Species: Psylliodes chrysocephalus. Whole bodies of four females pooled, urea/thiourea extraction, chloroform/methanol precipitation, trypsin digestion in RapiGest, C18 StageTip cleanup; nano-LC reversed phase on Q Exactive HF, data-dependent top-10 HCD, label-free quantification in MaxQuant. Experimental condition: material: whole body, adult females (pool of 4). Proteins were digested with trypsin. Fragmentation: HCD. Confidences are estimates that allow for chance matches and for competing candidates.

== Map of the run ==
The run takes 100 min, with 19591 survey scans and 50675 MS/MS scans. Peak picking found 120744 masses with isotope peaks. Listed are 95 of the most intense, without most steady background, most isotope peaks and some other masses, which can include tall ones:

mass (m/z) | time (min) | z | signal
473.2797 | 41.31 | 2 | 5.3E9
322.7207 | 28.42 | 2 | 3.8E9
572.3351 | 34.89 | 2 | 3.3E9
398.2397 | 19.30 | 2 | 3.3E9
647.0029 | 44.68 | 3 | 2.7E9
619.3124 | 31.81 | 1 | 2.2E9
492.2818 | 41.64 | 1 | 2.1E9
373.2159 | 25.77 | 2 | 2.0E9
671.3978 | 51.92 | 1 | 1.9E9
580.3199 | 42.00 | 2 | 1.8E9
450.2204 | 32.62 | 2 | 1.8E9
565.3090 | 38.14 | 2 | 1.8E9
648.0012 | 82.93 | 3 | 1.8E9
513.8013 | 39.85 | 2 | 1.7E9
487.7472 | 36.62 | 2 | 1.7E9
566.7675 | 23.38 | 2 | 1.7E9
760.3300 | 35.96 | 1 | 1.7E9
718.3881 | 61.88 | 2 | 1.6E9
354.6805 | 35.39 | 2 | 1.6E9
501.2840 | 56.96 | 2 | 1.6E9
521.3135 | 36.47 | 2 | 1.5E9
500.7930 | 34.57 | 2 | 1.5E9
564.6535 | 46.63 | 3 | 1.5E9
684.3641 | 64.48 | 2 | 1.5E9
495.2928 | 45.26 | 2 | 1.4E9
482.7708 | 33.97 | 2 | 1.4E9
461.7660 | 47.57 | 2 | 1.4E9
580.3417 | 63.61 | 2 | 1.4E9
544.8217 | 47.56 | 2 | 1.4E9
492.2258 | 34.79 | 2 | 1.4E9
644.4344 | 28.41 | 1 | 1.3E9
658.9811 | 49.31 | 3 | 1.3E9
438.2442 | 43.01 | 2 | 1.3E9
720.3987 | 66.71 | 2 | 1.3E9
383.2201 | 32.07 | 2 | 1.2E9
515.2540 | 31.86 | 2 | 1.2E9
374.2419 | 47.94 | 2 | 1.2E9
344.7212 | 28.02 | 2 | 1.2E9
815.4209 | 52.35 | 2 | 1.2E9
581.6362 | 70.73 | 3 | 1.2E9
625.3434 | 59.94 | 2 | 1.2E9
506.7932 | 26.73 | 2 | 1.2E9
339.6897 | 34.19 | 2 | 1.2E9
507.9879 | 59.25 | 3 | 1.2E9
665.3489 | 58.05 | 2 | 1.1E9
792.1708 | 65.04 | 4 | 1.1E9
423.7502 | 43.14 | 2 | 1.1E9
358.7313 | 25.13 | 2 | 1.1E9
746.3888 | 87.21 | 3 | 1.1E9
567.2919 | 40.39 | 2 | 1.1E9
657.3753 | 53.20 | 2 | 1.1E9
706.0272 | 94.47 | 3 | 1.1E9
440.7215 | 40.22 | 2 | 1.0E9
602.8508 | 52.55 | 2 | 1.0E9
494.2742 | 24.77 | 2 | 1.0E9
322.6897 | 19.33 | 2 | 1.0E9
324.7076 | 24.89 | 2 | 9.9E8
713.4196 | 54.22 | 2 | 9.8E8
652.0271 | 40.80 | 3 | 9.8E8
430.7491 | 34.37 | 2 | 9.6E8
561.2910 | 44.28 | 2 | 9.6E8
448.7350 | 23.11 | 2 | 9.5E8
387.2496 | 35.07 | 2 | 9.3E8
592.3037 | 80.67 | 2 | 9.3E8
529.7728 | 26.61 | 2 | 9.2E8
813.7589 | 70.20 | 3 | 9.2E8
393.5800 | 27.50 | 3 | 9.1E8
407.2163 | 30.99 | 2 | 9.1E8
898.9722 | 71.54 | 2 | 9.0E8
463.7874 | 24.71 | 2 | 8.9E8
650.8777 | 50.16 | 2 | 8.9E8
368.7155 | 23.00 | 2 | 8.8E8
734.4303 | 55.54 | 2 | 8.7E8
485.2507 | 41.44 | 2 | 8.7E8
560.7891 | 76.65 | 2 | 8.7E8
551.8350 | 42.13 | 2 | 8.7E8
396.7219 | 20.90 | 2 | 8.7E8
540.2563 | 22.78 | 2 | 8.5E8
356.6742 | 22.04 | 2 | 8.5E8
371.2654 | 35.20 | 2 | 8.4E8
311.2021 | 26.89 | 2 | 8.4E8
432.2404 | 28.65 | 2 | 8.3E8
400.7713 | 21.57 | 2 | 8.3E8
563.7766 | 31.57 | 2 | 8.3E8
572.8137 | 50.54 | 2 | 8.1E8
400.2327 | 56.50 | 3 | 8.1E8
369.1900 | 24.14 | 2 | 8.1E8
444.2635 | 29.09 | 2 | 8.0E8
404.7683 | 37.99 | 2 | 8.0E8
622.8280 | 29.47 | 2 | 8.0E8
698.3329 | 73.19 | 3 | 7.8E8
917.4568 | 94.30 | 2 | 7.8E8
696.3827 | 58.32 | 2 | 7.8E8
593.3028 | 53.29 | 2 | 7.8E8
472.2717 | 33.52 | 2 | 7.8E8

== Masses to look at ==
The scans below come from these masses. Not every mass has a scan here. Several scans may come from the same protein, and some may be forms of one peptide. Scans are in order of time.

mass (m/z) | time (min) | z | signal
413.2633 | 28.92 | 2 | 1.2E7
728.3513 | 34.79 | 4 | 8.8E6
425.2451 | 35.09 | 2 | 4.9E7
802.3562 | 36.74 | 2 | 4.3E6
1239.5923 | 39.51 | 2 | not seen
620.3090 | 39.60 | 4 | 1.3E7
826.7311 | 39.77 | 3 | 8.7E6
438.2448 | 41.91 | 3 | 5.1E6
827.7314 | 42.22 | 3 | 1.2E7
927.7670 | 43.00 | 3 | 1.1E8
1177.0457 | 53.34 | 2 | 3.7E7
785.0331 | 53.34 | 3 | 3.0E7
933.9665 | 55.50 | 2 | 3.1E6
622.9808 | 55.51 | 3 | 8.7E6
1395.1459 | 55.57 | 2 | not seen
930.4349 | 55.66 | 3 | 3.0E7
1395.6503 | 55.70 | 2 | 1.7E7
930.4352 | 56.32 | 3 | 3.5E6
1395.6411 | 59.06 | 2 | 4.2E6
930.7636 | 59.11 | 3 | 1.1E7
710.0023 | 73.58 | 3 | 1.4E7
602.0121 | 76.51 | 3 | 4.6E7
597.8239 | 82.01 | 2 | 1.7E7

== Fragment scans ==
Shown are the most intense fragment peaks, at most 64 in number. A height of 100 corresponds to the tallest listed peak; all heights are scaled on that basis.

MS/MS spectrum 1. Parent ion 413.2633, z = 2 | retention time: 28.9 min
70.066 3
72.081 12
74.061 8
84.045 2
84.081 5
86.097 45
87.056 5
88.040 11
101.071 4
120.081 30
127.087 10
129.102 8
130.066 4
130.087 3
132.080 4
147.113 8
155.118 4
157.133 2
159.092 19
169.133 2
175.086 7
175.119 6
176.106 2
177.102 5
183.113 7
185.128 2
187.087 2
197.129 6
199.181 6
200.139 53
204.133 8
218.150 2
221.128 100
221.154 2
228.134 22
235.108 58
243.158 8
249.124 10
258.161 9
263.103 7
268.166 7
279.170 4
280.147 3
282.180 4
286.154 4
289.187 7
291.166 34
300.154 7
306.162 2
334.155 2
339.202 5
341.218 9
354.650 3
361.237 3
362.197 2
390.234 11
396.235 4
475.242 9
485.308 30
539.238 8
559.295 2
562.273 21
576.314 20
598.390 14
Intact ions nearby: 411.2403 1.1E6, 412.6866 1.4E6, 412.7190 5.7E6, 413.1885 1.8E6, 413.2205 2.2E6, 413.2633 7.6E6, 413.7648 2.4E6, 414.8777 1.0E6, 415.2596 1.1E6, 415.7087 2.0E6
Fragment matches: immonium P = 70.07 | immonium V = 72.08 | immonium K-17 = 84.08 | immonium L/I = 86.10 | a1 = 87.06 | y1-18 = 129.10 | y1-17 = 130.09 | y1 = 147.11 | a2 = 200.14 | y2 = 218.15 | b2 = 228.13 | y5^2 = 243.16 | internal PVA = 268.17 | y3 = 289.19 | internal PVAA = 339.20 | b3 = 341.22 | y5 = 485.31 | y6 = 598.39
Peptide: NLLPVAAK - 98%
From: Lipase maturation factor (PSYICH_LOCUS7248, A0A9P0GDQ7)

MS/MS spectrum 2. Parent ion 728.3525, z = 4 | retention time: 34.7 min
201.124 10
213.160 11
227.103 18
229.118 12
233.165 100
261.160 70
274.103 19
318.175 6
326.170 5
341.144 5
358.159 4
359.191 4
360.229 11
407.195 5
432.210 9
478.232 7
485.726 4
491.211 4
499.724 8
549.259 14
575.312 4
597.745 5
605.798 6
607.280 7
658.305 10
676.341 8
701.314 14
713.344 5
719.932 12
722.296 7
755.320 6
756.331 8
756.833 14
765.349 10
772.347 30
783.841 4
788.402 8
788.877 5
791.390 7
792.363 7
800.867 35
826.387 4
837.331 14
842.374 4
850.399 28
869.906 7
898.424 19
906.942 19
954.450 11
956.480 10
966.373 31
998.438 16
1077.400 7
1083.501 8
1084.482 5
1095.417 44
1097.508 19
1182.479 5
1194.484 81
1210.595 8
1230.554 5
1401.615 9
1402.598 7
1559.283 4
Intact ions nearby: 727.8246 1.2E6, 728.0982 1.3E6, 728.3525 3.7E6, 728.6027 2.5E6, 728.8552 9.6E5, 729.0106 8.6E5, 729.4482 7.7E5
Fragment matches: internal EV-28 = 201.12 | internal VI = 213.16 | internal PE = 227.10 | internal EV = 229.12 | y2 = 261.16 | y3 = 318.18 | internal PEV = 326.17 | internal PEN = 341.14 | b4 = 432.21 | b9-17^2 = 491.21 | b9^2 = 499.72 | b10^2 = 549.26 | y5 = 575.31 | b11^2 = 605.80 | y10-17^2 = 607.28 | b6 = 658.31 | y12^2 = 701.31 | y19^3 = 713.34 | b7-17 = 755.32 | y13-18^2 = 756.33 | y13-17^2 = 756.83 | y13^2 = 765.35 | b7 = 772.35 | y7 = 791.39 | y14-17^2 = 792.36 | y14^2 = 800.87 | y15^2 = 850.40 | y16-17^2 = 898.42 | y16^2 = 906.94 | y8 = 954.45 | y17^2 = 956.48 | b9 = 998.44 | y9 = 1083.50 | b10 = 1097.51 | b11 = 1210.60 | y10 = 1230.55 | y12 = 1401.62
Peptide: KTSDPENPEVIVAQGNFEYTDKEGNK via the M+1 peak - 99%
From: Uncharacterized protein (PSYICH_LOCUS5827, A0A9P0CQN0)

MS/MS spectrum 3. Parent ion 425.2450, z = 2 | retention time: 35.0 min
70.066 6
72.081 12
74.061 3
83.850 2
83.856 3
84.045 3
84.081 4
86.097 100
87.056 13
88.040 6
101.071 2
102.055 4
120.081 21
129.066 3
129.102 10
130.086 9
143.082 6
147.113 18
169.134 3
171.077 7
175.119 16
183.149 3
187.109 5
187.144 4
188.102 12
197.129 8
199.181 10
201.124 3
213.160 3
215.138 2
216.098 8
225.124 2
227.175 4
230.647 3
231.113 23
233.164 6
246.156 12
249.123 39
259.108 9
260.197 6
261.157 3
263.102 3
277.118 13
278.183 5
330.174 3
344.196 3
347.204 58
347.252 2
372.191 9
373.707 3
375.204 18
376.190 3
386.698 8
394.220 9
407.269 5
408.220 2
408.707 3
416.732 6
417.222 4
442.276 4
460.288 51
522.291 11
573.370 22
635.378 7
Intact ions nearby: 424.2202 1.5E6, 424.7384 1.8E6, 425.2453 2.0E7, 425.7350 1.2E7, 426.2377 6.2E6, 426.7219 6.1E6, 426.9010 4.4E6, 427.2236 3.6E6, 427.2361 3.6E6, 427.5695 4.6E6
Fragment matches: immonium P = 70.07 | immonium V = 72.08 | immonium K-17 = 84.08 | immonium L/I = 86.10 | immonium F = 120.08 | y1-18 = 129.10 | y1-17 = 130.09 | y1 = 147.11 | a2 = 169.13 | y2-17 = 187.11 | b2 = 197.13 | y3 = 261.16 | y7^2 = 375.20 | y4 = 408.22
Peptide: VPLMFGGK via the M+1 peak - 45%; else SGLGGAFLK - 10%
Different peptides fit this precursor.
From: Ku domain-containing protein (PSYICH_LOCUS2969, A0A9P0CL93), if the peptide is right

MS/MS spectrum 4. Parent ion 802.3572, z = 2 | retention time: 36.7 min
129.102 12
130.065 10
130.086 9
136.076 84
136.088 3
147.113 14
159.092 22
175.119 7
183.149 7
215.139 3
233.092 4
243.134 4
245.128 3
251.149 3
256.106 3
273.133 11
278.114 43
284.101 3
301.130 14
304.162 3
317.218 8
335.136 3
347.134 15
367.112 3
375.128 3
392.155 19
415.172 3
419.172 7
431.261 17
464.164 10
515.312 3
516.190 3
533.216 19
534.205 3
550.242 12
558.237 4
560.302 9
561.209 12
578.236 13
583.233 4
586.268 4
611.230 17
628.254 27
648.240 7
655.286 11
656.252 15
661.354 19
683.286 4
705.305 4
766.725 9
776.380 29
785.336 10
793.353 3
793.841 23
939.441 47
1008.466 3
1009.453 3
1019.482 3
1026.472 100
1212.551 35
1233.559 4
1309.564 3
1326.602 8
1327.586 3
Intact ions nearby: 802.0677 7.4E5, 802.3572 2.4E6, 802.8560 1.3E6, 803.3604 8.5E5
Fragment matches: y1-18 = 129.10 | y1-17 = 130.09 | immonium Y = 136.08 | y1 = 147.11 | immonium W = 159.09 | internal NW-28 = 273.13 | b3 = 278.11 | internal NW = 301.13 | y3 = 317.22 | internal GYN = 335.14 | b4-17 = 375.13 | b4 = 392.16 | y4 = 431.26 | a5 = 550.24 | y5 = 560.30 | b5-17 = 561.21 | b5 = 578.24 | b6-17 = 648.24 | y11-17^2 = 655.29 | y6 = 661.35 | y7 = 776.38 | prec-18^2 = 793.35 | prec-17^2 = 793.84 | y8 = 939.44 | y9-18 = 1008.47 | y9-17 = 1009.45 | y9 = 1026.47 | y10 = 1212.55 | y11-17 = 1309.56 | y11 = 1326.60
Peptide: GGYNWSYDTENGIK - 99%
From: Uncharacterized protein (PSYICH_LOCUS5827, A0A9P0CQN0)

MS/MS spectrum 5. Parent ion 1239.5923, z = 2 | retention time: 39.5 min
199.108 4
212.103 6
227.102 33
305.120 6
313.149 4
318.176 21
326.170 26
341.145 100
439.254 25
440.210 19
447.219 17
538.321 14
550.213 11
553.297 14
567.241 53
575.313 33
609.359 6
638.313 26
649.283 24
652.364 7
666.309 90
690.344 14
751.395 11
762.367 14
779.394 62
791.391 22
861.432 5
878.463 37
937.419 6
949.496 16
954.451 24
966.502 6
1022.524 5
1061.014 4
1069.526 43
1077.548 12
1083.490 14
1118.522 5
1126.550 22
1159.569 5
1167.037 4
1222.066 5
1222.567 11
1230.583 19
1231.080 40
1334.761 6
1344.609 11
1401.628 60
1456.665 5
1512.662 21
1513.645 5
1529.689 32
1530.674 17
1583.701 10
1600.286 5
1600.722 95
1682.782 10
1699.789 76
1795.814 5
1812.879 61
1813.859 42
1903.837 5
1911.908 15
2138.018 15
Fragment matches: a2 = 199.11 | internal NP = 212.10 | b2 = 227.10 | a3 = 313.15 | y3 = 318.18 | internal PEV = 326.17 | b3 = 341.15 | internal PEVI = 439.25 | internal NPEV = 440.21 | y4 = 447.22 | internal PEVIV = 538.32 | b5-17 = 550.21 | b5 = 567.24 | y5 = 575.31 | internal PEVIVA = 609.36 | a6 = 638.31 | b6-17 = 649.28 | b6 = 666.31 | y6 = 690.34 | a7 = 751.40 | b7-17 = 762.37 | b7 = 779.39 | y7 = 791.39 | b8-17 = 861.43 | b8 = 878.46 | y8-17 = 937.42 | b9 = 949.50 | y8 = 954.45 | y19-17^2 = 1061.01 | y19^2 = 1069.53 | b10 = 1077.55 | y9 = 1083.49 | y20^2 = 1126.55 | prec-17^2 = 1231.08 | y11 = 1344.61 | y12 = 1401.63 | y13-17 = 1512.66 | y13 = 1529.69 | y14-17 = 1583.70 | y14 = 1600.72 | y15-17 = 1682.78 | y15 = 1699.79 | y16 = 1812.88 | y19 = 2138.02
Peptide: PENPEVIVAQGNFEYTDKEGNK - 99%
From: Uncharacterized protein (PSYICH_LOCUS5827, A0A9P0CQN0)

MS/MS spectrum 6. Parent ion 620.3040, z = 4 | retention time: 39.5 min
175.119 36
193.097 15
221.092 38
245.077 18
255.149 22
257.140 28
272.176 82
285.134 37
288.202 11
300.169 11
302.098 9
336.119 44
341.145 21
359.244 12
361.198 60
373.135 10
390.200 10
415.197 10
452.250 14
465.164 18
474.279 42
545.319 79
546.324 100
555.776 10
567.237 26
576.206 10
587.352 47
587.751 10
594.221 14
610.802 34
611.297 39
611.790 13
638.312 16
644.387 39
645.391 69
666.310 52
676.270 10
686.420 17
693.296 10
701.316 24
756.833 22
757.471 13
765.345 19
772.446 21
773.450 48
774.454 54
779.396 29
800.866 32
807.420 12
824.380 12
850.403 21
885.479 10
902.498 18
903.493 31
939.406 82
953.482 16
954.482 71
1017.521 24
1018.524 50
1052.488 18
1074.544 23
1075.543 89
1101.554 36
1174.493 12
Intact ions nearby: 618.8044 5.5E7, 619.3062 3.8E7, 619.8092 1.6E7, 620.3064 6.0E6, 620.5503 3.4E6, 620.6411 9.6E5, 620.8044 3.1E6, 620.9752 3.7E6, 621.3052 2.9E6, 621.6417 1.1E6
The same neutral mass as scan 5, at another charge and at about the same time. The peaks in common include scan 5's b3, b5, b6 and b7.
Fragment matches: b3 = 341.15 | b5 = 567.24 | a6 = 638.31 | b6 = 666.31 | y12^2 = 701.32 | y13-17^2 = 756.83 | y13^2 = 765.35 | b7 = 779.40 | y14^2 = 800.87 | y15^2 = 850.40
Peptide: PENPEVIVAQGNFEYTDKEGNK - 90%
From: Uncharacterized protein (PSYICH_LOCUS5827, A0A9P0CQN0)

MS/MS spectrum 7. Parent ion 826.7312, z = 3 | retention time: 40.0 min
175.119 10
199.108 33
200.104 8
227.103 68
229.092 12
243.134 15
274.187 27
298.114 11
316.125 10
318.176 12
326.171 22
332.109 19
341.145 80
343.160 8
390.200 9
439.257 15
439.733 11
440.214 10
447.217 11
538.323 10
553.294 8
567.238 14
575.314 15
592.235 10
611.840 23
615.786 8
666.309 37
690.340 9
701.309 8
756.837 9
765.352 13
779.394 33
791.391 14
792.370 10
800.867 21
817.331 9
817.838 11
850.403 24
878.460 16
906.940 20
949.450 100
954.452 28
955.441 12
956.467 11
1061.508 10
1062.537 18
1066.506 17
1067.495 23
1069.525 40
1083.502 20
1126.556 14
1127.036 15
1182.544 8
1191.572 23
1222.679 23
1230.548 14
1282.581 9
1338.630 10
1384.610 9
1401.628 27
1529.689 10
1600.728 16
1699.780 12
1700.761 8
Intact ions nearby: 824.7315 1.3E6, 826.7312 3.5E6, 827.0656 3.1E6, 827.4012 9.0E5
The same neutral mass as scan 5, in a different charge state and at about the same time. Shared peaks include scan 5's y8, y9, y12, y13, y14, y15, y19^2 and y20^2.
Fragment matches: a2 = 199.11 | internal AQ = 200.10 | b2 = 227.10 | y3 = 318.18 | internal PEV = 326.17 | b3 = 341.15 | internal PEVI = 439.26 | internal NPEV = 440.21 | y4 = 447.22 | internal PEVIV = 538.32 | b5 = 567.24 | y5 = 575.31 | y10^2 = 615.79 | b6 = 666.31 | y6 = 690.34 | y12^2 = 701.31 | y13-17^2 = 756.84 | y13^2 = 765.35 | b7 = 779.39 | y7 = 791.39 | y14^2 = 800.87 | y15^2 = 850.40 | b8 = 878.46 | y16^2 = 906.94 | y8 = 954.45 | y17^2 = 956.47 | y19^2 = 1069.53 | y9 = 1083.50 | y20^2 = 1126.56 | y21-17^2 = 1182.54 | y10 = 1230.55 | y12-17 = 1384.61 | y12 = 1401.63 | y13 = 1529.69 | y14 = 1600.73 | y15 = 1699.78
Peptide: PENPEVIVAQGNFEYTDKEGNK - 99%
From: Uncharacterized protein (PSYICH_LOCUS5827, A0A9P0CQN0)

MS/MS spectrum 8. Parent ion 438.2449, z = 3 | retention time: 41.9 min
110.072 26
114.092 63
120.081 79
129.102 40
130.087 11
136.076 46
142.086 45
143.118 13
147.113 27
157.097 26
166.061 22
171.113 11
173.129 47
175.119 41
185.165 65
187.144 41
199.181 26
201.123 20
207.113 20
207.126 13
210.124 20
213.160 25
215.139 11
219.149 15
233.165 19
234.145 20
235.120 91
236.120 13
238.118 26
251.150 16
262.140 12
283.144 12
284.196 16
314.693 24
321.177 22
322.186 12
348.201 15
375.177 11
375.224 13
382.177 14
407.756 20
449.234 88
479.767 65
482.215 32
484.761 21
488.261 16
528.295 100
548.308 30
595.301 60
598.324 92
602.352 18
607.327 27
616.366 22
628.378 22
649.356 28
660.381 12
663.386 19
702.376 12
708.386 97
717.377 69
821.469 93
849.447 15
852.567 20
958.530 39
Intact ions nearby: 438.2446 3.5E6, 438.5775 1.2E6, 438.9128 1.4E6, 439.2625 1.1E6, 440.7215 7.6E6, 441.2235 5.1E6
Fragment matches: immonium H = 110.07 | immonium F = 120.08 | a2 = 129.10 | b2 = 157.10 | y1 = 175.12 | y2 = 322.19 | internal PHL = 348.20 | y7^2 = 479.77 | y3 = 482.22 | y8^2 = 528.30 | y4 = 595.30 | y10-18^2 = 598.32 | y10^2 = 607.33 | y5 = 708.39 | y6 = 821.47 | y7 = 958.53
Peptide: VGTPHLLIC(cam)FR - 99%
From: Ku domain-containing protein (PSYICH_LOCUS2969, A0A9P0CL93)

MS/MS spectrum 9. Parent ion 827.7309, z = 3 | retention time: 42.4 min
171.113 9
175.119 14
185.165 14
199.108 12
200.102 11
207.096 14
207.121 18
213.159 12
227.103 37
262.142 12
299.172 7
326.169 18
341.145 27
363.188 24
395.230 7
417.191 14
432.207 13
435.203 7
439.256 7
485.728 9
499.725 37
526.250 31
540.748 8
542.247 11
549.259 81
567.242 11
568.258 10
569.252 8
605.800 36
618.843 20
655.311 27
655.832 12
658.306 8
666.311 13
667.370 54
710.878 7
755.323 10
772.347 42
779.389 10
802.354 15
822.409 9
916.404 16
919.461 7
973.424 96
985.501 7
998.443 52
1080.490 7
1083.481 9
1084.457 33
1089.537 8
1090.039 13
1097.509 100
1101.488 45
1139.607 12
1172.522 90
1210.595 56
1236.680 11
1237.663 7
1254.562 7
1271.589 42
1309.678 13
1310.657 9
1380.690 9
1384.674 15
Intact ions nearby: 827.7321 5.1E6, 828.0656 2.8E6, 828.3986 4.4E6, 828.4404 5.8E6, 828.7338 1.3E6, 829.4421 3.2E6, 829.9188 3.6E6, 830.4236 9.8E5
Fragment matches: internal VA = 171.11 | internal VI-28 = 185.17 | internal PE-28 = 199.11 | internal AQ = 200.10 | internal VI = 213.16 | internal PE = 227.10 | y2 = 262.14 | b3-18 = 299.17 | internal PEV = 326.17 | internal PEN = 341.15 | y3 = 363.19 | b4 = 432.21 | b8^2 = 435.20 | internal PEVI = 439.26 | b9^2 = 499.73 | y4 = 526.25 | b10-17^2 = 540.75 | b10^2 = 549.26 | internal PENPE = 567.24 | b11^2 = 605.80 | b6 = 658.31 | internal PENPEV = 666.31 | b7-17 = 755.32 | b7 = 772.35 | y6 = 802.35 | y7 = 916.40 | y8 = 973.42 | b9 = 998.44 | b10-17 = 1080.49 | y9-18 = 1083.48 | y9-17 = 1084.46 | b10 = 1097.51 | y9 = 1101.49 | y10 = 1172.52 | b11 = 1210.60 | y11-17 = 1254.56 | y11 = 1271.59 | b13 = 1380.69 | y12 = 1384.67
Peptide: KTSDPENPEVIVAQGNFEYTDK - 99%
From: Uncharacterized protein (PSYICH_LOCUS5827, A0A9P0CQN0)

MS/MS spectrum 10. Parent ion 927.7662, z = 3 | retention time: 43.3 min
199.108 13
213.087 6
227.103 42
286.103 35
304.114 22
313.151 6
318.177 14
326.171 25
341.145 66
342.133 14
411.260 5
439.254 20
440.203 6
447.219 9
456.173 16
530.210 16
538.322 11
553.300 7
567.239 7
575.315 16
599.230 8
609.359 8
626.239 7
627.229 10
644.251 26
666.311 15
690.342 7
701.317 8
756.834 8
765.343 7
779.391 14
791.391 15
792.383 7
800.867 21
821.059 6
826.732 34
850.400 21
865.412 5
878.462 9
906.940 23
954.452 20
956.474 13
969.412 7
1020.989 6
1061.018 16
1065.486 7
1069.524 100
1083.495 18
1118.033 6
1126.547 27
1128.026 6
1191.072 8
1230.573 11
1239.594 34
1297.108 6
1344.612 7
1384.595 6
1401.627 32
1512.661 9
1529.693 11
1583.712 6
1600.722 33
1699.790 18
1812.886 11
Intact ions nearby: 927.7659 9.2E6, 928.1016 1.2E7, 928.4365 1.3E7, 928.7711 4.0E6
Relative to scan 6, this peptide measures about 303.09 Da heavier. The peaks in common include scan 6's y12^2, y13^2, y14^2 and y15^2. Shifted by that mass: scan 6's b6 to 969.41 (b9 here).
Fragment matches: internal PE-28 = 199.11 | internal DP = 213.09 | internal PE = 227.10 | b3-18 = 286.10 | b3 = 304.11 | y3 = 318.18 | internal PEV = 326.17 | internal PEN = 341.15 | internal PEVI = 439.25 | y4 = 447.22 | internal DPEN = 456.17 | b5 = 530.21 | internal PEVIV = 538.32 | internal PENPE = 567.24 | y5 = 575.32 | internal PEVIVA = 609.36 | b6-18 = 626.24 | b6-17 = 627.23 | b6 = 644.25 | internal PENPEV = 666.31 | y6 = 690.34 | y12^2 = 701.32 | y13-17^2 = 756.83 | y13^2 = 765.34 | y7 = 791.39 | y14^2 = 800.87 | y22^3 = 826.73 | y15^2 = 850.40 | y16^2 = 906.94 | y8 = 954.45 | y17^2 = 956.47 | b9 = 969.41 | y18^2 = 1020.99 | y19-17^2 = 1061.02 | y19^2 = 1069.52 | y9 = 1083.50 | y20-17^2 = 1118.03 | y20^2 = 1126.55 | y21^2 = 1191.07 | y10 = 1230.57 | y22^2 = 1239.59 | y23^2 = 1297.11 | y11 = 1344.61 | y12-17 = 1384.60 | y12 = 1401.63 | y13-17 = 1512.66 | y13 = 1529.69 | y14-17 = 1583.71 | y14 = 1600.72 | y15 = 1699.79 | y16 = 1812.89
Peptide: TSDPENPEVIVAQGNFEYTDKEGNK - 99%
From: Uncharacterized protein (PSYICH_LOCUS5827, A0A9P0CQN0)

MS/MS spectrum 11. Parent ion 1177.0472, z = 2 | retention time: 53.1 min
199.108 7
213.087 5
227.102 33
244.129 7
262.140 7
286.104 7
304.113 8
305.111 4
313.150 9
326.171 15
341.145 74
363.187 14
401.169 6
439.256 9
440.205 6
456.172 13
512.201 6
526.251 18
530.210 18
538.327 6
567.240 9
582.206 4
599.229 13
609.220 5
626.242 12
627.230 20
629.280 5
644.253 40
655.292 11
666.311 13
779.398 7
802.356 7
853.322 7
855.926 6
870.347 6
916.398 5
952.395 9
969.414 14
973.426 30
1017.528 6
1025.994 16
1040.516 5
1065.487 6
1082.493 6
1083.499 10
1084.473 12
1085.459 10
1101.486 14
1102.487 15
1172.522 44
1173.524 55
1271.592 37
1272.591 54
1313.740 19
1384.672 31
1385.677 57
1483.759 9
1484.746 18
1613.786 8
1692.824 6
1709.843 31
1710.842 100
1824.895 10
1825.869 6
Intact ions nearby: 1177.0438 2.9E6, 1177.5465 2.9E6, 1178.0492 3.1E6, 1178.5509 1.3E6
Compared with scan 9, this peptide measures about 128.09 Da lighter. Recurring here: that scan's y4, y6, y7, y8, y9, y10, y11 and y12. Shifted by that mass: scan 9's b4 to 304.11 (b3 here), b6 to 530.21 (b5 here), b7 to 644.25 (b6 here), b9 to 870.35 (b8 here), b10 to 969.41 (b9 here).
Fragment matches: internal PE-28 = 199.11 | internal DP = 213.09 | internal PE = 227.10 | y2-18 = 244.13 | y2 = 262.14 | b3-18 = 286.10 | b3 = 304.11 | internal PEV = 326.17 | internal PEN = 341.15 | y3 = 363.19 | b4 = 401.17 | internal PEVI = 439.26 | internal DPEN = 456.17 | b5-18 = 512.20 | y4 = 526.25 | b5 = 530.21 | internal PEVIV = 538.33 | internal PENPE = 567.24 | b6-18 = 626.24 | b6-17 = 627.23 | b6 = 644.25 | y5 = 655.29 | internal PENPEV = 666.31 | y6 = 802.36 | b8-17 = 853.32 | b8 = 870.35 | y7 = 916.40 | b9-17 = 952.40 | b9 = 969.41 | y8 = 973.43 | b10 = 1082.49 | y9 = 1101.49 | y9 isotope = 1102.49 | y10 = 1172.52 | y10 isotope = 1173.52 | y11 = 1271.59 | y11 isotope = 1272.59 | y12 = 1384.67 | y15-17 = 1692.82 | y15 = 1709.84
Peptide: TSDPENPEVIVAQGNFEYTDK - 99%
From: Uncharacterized protein (PSYICH_LOCUS5827, A0A9P0CQN0)

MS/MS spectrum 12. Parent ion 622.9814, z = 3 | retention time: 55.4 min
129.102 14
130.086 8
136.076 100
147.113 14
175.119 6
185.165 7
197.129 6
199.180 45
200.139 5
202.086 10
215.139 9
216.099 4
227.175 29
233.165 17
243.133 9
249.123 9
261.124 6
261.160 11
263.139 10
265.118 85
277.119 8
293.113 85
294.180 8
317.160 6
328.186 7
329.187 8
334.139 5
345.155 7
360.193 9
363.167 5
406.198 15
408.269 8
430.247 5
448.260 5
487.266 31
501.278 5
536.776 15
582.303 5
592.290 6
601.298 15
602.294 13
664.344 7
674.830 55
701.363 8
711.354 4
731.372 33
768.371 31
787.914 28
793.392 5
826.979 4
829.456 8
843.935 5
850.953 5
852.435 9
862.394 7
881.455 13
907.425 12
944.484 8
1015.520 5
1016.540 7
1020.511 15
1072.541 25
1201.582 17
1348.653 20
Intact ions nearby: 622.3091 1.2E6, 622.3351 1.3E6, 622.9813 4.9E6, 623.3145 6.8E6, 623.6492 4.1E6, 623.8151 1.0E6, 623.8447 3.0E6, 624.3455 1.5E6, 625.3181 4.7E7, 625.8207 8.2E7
Fragment matches: y1-18 = 129.10 | y1-17 = 130.09 | immonium Y = 136.08 | y1 = 147.11 | internal II-28 = 199.18 | internal EI-28 = 215.14 | internal II = 227.18 | internal IF-28 = 233.17 | internal EI = 243.13 | internal FE-28 = 249.12 | internal IF = 261.16 | a2 = 265.12 | internal FE = 277.12 | b2 = 293.11 | internal FEG = 334.14 | b3 = 406.20 | y3 = 430.25 | y4 = 487.27 | y10^2 = 536.78 | y11-18^2 = 592.29 | y11^2 = 601.30 | y5 = 602.29 | y12^2 = 674.83 | y6 = 701.36 | y13^2 = 731.37 | y14^2 = 787.91 | y7 = 829.46 | y15^2 = 852.44 | y8 = 944.48 | y9 = 1015.52 | y10 = 1072.54 | y11 = 1201.58 | y12 = 1348.65
Peptide: YEIIFEGADKVDGPWK - 99%
From: Lipase maturation factor (PSYICH_LOCUS7248, A0A9P0GDQ7)
Likely also present: AGSFIGELMYR, 2+, precursor 622.31. Ions: y1 = 175.12 | b3 = 216.10 | b4 = 363.17 | y4 = 582.30 | y5 = 711.35 | y6 = 768.37 | y7 = 881.46

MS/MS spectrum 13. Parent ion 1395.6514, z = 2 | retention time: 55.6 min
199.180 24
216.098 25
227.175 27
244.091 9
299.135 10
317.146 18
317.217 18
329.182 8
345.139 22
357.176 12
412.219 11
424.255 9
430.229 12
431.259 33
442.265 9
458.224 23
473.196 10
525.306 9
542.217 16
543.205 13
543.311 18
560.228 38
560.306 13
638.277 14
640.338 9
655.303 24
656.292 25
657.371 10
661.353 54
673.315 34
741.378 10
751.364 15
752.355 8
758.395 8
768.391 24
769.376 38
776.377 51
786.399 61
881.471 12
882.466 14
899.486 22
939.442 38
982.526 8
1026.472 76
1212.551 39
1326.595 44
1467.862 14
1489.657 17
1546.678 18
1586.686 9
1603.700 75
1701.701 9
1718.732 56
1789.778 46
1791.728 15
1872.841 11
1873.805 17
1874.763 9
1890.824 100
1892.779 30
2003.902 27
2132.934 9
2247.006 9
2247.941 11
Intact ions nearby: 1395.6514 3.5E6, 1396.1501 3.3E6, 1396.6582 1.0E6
Fragment matches: a2 = 199.18 | internal SQ = 216.10 | b2 = 227.18 | internal NE = 244.09 | internal SQT-18 = 299.14 | internal SQT = 317.15 | y3 = 317.22 | internal ISQ = 329.18 | internal TNE = 345.14 | internal NEI = 357.18 | b4-18 = 424.26 | internal ISQT = 430.23 | y4 = 431.26 | b4 = 442.27 | internal TNEI = 458.22 | internal QTNE = 473.20 | b5-18 = 525.31 | b5 = 543.31 | y5 = 560.31 | b6-17 = 640.34 | y6 = 661.35 | b7-18 = 768.39 | b7-17 = 769.38 | y7 = 776.38 | b7 = 786.40 | b8-18 = 881.47 | b8-17 = 882.47 | b8 = 899.49 | y8 = 939.44 | b9-18 = 982.53 | y9 = 1026.47 | y10 = 1212.55 | y11 = 1326.60 | y12 = 1489.66 | y13 = 1546.68 | y14-17 = 1586.69 | y14 = 1603.70 | y15-17 = 1701.70 | y15 = 1718.73 | y16 = 1789.78 | y17-17 = 1873.81 | y17 = 1890.82 | y18 = 2003.90 | y19 = 2132.93 | y20 = 2247.01
Peptide: IISQTNEITADGGYNWSYDTENGIK via the M+1 peak - 99%
From: Uncharacterized protein (PSYICH_LOCUS5827, A0A9P0CQN0)

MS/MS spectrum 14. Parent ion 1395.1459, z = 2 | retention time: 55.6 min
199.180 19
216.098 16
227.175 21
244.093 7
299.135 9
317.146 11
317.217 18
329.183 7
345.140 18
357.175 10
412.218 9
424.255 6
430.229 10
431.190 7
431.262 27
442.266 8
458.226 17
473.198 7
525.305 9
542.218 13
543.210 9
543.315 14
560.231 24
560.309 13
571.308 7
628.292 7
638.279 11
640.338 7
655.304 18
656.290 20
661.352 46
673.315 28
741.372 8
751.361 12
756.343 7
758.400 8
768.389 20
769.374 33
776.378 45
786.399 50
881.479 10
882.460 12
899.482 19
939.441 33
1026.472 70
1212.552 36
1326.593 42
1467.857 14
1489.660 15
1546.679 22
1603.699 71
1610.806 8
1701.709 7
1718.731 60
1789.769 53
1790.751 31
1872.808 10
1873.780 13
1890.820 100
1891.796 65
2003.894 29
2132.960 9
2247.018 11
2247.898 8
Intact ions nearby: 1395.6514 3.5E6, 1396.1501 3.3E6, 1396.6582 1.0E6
Compared with scan 4, this peptide measures about 1185.58 Da heavier. Shared peaks include scan 4's y4, y5, y6, y7, y8, y9, y10 and y11.
Fragment matches: a2 = 199.18 | internal SQ = 216.10 | b2 = 227.18 | internal NE = 244.09 | internal SQT-18 = 299.14 | internal SQT = 317.15 | y3 = 317.22 | internal ISQ = 329.18 | internal TNE = 345.14 | internal NEI = 357.18 | b4-18 = 424.26 | internal ISQT = 430.23 | internal SQTN = 431.19 | y4 = 431.26 | b4 = 442.27 | internal TNEI = 458.23 | internal QTNE = 473.20 | b5-18 = 525.31 | b5 = 543.32 | y5 = 560.31 | b6-17 = 640.34 | y6 = 661.35 | a7 = 758.40 | b7-18 = 768.39 | b7-17 = 769.37 | y7 = 776.38 | b7 = 786.40 | b8-18 = 881.48 | b8-17 = 882.46 | b8 = 899.48 | y8 = 939.44 | y9 = 1026.47 | y10 = 1212.55 | y11 = 1326.59 | y12 = 1489.66 | y13 = 1546.68 | y14 = 1603.70 | y15-17 = 1701.71 | y15 = 1718.73 | y16 = 1789.77 | y17-18 = 1872.81 | y17-17 = 1873.78 | y17 = 1890.82 | y18 = 2003.89 | y19 = 2132.96
Peptide: IISQTNEITADGGYNWSYDTENGIK - 99%
From: Uncharacterized protein (PSYICH_LOCUS5827, A0A9P0CQN0)

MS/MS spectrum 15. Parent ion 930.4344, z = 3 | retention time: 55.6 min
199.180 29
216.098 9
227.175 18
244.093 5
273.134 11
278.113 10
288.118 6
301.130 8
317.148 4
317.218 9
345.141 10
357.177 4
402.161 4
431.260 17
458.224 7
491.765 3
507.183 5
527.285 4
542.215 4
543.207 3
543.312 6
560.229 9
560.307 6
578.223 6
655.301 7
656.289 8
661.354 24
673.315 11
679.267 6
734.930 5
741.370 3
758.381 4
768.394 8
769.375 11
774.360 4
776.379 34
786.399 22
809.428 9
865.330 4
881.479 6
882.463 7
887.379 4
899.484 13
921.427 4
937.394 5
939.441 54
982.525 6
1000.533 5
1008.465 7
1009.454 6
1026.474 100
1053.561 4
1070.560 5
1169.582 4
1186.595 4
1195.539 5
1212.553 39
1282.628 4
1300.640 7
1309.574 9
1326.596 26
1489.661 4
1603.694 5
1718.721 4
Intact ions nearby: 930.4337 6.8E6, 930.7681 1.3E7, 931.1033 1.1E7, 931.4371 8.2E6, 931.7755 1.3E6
The same neutral mass as scan 14, at another charge and at about the same time. Shared peaks include that scan's y7, y8, y9, y10, y11, y12, y14 and y15.
Fragment matches: a2 = 199.18 | internal SQ = 216.10 | b2 = 227.18 | internal NE = 244.09 | internal NW-28 = 273.13 | internal YN = 278.11 | internal TAD = 288.12 | internal NW = 301.13 | internal SQT = 317.15 | y3 = 317.22 | internal TNE = 345.14 | internal NEI = 357.18 | internal TENG = 402.16 | y4 = 431.26 | internal TNEI = 458.22 | b5 = 543.31 | y5 = 560.31 | y6 = 661.35 | b7-18 = 768.39 | b7-17 = 769.38 | y7 = 776.38 | b7 = 786.40 | b8-18 = 881.48 | b8-17 = 882.46 | b8 = 899.48 | y8-18 = 921.43 | y17-17^2 = 937.39 | y8 = 939.44 | b9-18 = 982.53 | b9 = 1000.53 | y9-18 = 1008.47 | y9-17 = 1009.45 | y9 = 1026.47 | b10-18 = 1053.56 | b11 = 1186.60 | y10 = 1212.55 | b13-18 = 1282.63 | b13 = 1300.64 | y11-17 = 1309.57 | y11 = 1326.60 | y12 = 1489.66 | y14 = 1603.69 | y15 = 1718.72
Peptide: IISQTNEITADGGYNWSYDTENGIK - 99%
From: Uncharacterized protein (PSYICH_LOCUS5827, A0A9P0CQN0)

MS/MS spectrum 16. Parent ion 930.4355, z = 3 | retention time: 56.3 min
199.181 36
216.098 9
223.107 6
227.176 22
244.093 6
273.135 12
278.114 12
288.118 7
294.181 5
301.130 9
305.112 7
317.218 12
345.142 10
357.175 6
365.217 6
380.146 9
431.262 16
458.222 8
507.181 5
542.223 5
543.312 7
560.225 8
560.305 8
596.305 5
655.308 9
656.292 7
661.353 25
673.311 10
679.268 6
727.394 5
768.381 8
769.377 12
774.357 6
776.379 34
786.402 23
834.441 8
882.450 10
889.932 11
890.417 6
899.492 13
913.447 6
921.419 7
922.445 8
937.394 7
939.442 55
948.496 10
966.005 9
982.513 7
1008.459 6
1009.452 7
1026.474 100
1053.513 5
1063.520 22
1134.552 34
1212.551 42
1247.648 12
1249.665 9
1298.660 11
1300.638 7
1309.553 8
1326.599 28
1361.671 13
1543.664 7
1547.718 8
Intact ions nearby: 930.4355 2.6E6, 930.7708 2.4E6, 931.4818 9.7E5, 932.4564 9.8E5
The same precursor as scan 15. The peaks in common include that scan's y4, y5, y6, y7, y8, y9, y10 and y11.
Fragment matches: a2 = 199.18 | internal SQ = 216.10 | b2 = 227.18 | internal NE = 244.09 | internal NW-28 = 273.14 | internal YN = 278.11 | internal TAD = 288.12 | internal NW = 301.13 | y3 = 317.22 | internal TNE = 345.14 | internal NEI = 357.18 | internal YDT = 380.15 | y4 = 431.26 | internal TNEI = 458.22 | b5 = 543.31 | y5 = 560.31 | y6 = 661.35 | b7-17 = 769.38 | y7 = 776.38 | b7 = 786.40 | b8-17 = 882.45 | b8 = 899.49 | y17-17^2 = 937.39 | y8 = 939.44 | b9-18 = 982.51 | y9-18 = 1008.46 | y9-17 = 1009.45 | y9 = 1026.47 | y10 = 1212.55 | b13 = 1300.64 | y11 = 1326.60
Peptide: IISQTNEITADGGYNWSYDTENGIK - 99%
From: Uncharacterized protein (PSYICH_LOCUS5827, A0A9P0CQN0)

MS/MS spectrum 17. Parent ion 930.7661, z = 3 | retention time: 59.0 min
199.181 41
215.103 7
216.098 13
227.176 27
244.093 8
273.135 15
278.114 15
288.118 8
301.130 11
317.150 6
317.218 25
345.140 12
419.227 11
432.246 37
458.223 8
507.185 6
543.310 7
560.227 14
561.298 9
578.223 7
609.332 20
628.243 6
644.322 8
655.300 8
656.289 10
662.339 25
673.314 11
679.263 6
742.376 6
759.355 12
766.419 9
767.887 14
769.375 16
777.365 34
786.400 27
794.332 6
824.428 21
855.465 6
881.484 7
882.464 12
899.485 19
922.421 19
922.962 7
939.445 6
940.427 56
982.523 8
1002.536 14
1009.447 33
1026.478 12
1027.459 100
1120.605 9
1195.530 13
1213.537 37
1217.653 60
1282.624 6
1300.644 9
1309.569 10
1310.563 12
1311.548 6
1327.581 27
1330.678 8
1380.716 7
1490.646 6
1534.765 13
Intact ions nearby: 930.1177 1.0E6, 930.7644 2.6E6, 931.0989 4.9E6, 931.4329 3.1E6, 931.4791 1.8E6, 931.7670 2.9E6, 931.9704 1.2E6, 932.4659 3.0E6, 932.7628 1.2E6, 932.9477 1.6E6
Relative to scan 16, the neutral mass is about 0.99 Da heavier. The peaks in common include scan 16's b2, b5, b7, b8, b13 and y3. Moved by the same mass: that scan's y4 to 432.25, y6 to 662.34, y7 to 777.37, y8 to 940.43, y9 to 1027.46.
Fragment matches: a2 = 199.18 | internal SQ = 216.10 | b2 = 227.18 | internal NE = 244.09 | internal NW-28 = 273.14 | internal YN = 278.11 | internal TAD = 288.12 | internal NW = 301.13 | y3 = 317.22 | internal TNE = 345.14 | y4 = 432.25 | internal TNEI = 458.22 | b5 = 543.31 | y6-18 = 644.32 | y6 = 662.34 | y7-18 = 759.36 | b7-17 = 769.38 | y7 = 777.37 | b7 = 786.40 | y14-17^2 = 794.33 | b8-17 = 882.46 | b8 = 899.49 | y8-18 = 922.42 | y8 = 940.43 | b9-18 = 982.52 | y9-18 = 1009.45 | y9 = 1027.46 | y10-18 = 1195.53 | y10 = 1213.54 | b13-18 = 1282.62 | b13 = 1300.64 | y11-18 = 1309.57 | y11-17 = 1310.56 | y11 = 1327.58 | y12 = 1490.65
Peptide: IISQTNEITADGGYNWSYDTEN(deam)GIK - 99%
From: Uncharacterized protein (PSYICH_LOCUS5827, A0A9P0CQN0)

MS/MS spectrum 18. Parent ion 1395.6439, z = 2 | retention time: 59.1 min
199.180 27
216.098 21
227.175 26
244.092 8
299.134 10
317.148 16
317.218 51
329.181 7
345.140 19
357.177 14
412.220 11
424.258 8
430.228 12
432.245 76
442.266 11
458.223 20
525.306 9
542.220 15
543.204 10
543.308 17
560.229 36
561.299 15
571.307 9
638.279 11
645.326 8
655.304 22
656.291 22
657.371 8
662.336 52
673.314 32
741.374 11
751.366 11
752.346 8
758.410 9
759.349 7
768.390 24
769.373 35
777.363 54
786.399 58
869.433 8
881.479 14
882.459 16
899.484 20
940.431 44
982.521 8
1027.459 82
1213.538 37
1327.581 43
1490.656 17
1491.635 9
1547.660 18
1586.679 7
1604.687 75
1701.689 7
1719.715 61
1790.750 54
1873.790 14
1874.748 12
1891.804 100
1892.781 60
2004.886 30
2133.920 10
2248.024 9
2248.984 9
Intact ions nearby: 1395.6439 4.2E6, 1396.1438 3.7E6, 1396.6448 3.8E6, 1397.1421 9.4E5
Same neutral mass as scan 17, in a different charge state and at about the same time. Shared peaks include that scan's y4, y6, y7, y8, y9, y10, y11 and y12.
Fragment matches: a2 = 199.18 | internal SQ = 216.10 | b2 = 227.18 | internal NE = 244.09 | internal SQT-18 = 299.13 | internal SQT = 317.15 | y3 = 317.22 | internal ISQ = 329.18 | internal TNE = 345.14 | internal NEI = 357.18 | b4-18 = 424.26 | internal ISQT = 430.23 | y4 = 432.25 | b4 = 442.27 | internal TNEI = 458.22 | b5-18 = 525.31 | y6 = 662.34 | a7 = 758.41 | y7-18 = 759.35 | b7-18 = 768.39 | b7-17 = 769.37 | y7 = 777.36 | b7 = 786.40 | b8-18 = 881.48 | b8-17 = 882.46 | b8 = 899.48 | y8 = 940.43 | b9-18 = 982.52 | y9 = 1027.46 | y10 = 1213.54 | y11 = 1327.58 | y12 = 1490.66 | y13 = 1547.66 | y14-18 = 1586.68 | y14 = 1604.69 | y15-18 = 1701.69 | y15 = 1719.72 | y16 = 1790.75 | y17-18 = 1873.79 | y17 = 1891.80 | y18 = 2004.89 | y19 = 2133.92
Peptide: IISQTNEITADGGYNWSYDTEN(deam)GIK - 99%
From: Uncharacterized protein (PSYICH_LOCUS5827, A0A9P0CQN0)

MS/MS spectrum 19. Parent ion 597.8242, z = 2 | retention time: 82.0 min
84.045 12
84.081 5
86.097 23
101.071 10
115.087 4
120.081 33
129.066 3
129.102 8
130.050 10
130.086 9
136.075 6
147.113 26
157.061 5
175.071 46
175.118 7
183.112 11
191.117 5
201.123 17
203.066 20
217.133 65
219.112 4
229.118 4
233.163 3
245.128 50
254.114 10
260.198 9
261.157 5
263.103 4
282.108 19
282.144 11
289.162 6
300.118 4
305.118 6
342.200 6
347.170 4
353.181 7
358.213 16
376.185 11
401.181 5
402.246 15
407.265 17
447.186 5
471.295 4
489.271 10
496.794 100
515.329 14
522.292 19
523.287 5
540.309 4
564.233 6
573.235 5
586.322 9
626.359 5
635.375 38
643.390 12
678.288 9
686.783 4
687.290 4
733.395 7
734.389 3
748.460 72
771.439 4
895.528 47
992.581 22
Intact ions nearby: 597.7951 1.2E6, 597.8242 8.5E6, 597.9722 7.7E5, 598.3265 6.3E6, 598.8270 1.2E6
Fragment matches: immonium K-17 = 84.08 | immonium L/I = 86.10 | immonium F = 120.08 | y1-18 = 129.10 | y1-17 = 130.09 | y1 = 147.11 | a2 = 175.07 | internal ID-28 = 201.12 | b2 = 203.07 | internal PF-28 = 217.13 | internal ID = 229.12 | internal FL-28 = 233.16 | internal PF = 245.13 | y2 = 260.20 | internal FL = 261.16 | internal DF = 263.10 | b3-18 = 282.11 | b3 = 300.12 | internal LID = 342.20 | internal PFL = 358.21 | internal IDF = 376.19 | y3 = 407.27 | b4 = 447.19 | internal PFLI = 471.30 | internal FLID = 489.27 | y8^2 = 496.79 | y4 = 522.29 | y9^2 = 540.31 | internal PFLID = 586.32 | y5 = 635.38 | internal PFLIDF = 733.40 | y6 = 748.46 | y7 = 895.53 | y8 = 992.58
Peptide: DSPFLIDFLK - 99%
From: Lipase maturation factor (PSYICH_LOCUS7248, A0A9P0GDQ7)

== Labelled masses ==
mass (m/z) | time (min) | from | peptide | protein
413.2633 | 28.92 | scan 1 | NLLPVAAK | Lipase maturation factor (A0A9P0GDQ7)
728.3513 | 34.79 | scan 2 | KTSDPENPEVIVAQGNFEYTDKEGNK via the M+1 peak | Uncharacterized protein (A0A9P0CQN0)
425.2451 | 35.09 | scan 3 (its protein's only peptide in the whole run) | VPLMFGGK via the M+1 peak (only a guess) | Ku domain-containing protein (A0A9P0CL93), if the peptide is right (rests on one peptide)
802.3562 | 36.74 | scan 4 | GGYNWSYDTENGIK | Uncharacterized protein (A0A9P0CQN0)
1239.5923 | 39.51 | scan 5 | PENPEVIVAQGNFEYTDKEGNK | Uncharacterized protein (A0A9P0CQN0)
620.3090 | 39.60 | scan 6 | PENPEVIVAQGNFEYTDKEGNK | Uncharacterized protein (A0A9P0CQN0)
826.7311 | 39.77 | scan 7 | PENPEVIVAQGNFEYTDKEGNK | Uncharacterized protein (A0A9P0CQN0)
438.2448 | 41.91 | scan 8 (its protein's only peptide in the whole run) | VGTPHLLIC(cam)FR | Ku domain-containing protein (A0A9P0CL93) (rests on one peptide)
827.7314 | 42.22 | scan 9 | KTSDPENPEVIVAQGNFEYTDK | Uncharacterized protein (A0A9P0CQN0)
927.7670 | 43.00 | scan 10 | TSDPENPEVIVAQGNFEYTDKEGNK | Uncharacterized protein (A0A9P0CQN0)
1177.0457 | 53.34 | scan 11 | TSDPENPEVIVAQGNFEYTDK | Uncharacterized protein (A0A9P0CQN0)
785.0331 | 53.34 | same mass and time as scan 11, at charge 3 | TSDPENPEVIVAQGNFEYTDK | Uncharacterized protein (A0A9P0CQN0)
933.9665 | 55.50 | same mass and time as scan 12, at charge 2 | YEIIFEGADKVDGPWK | Lipase maturation factor (A0A9P0GDQ7)
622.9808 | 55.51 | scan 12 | YEIIFEGADKVDGPWK | Lipase maturation factor (A0A9P0GDQ7)
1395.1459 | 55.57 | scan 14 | IISQTNEITADGGYNWSYDTENGIK | Uncharacterized protein (A0A9P0CQN0)
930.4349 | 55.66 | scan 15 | IISQTNEITADGGYNWSYDTENGIK | Uncharacterized protein (A0A9P0CQN0)
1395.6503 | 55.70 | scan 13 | IISQTNEITADGGYNWSYDTENGIK via the M+1 peak | Uncharacterized protein (A0A9P0CQN0)
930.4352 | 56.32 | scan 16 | IISQTNEITADGGYNWSYDTENGIK | Uncharacterized protein (A0A9P0CQN0)
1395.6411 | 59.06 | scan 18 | IISQTNEITADGGYNWSYDTEN(deam)GIK | Uncharacterized protein (A0A9P0CQN0)
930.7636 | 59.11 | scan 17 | IISQTNEITADGGYNWSYDTEN(deam)GIK | Uncharacterized protein (A0A9P0CQN0)
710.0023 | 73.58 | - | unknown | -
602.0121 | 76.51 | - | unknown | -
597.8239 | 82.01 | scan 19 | DSPFLIDFLK | Lipase maturation factor (A0A9P0GDQ7)

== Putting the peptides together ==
- Scans 1, 12 and 19: 3 peptides of Lipase maturation factor (PSYICH_LOCUS7248, A0A9P0GDQ7). These scans cover residues 444-459, 571-580 and 583-590 of its 636 residues.
- Scans 2, 4, 5, 6, 7, 9, 10, 11, 13, 14, 15, 16, 17 and 18: 7 peptides of Uncharacterized protein (PSYICH_LOCUS5827, A0A9P0CQN0). These scans cover residues 28-52 and 61-86 of its 137 residues.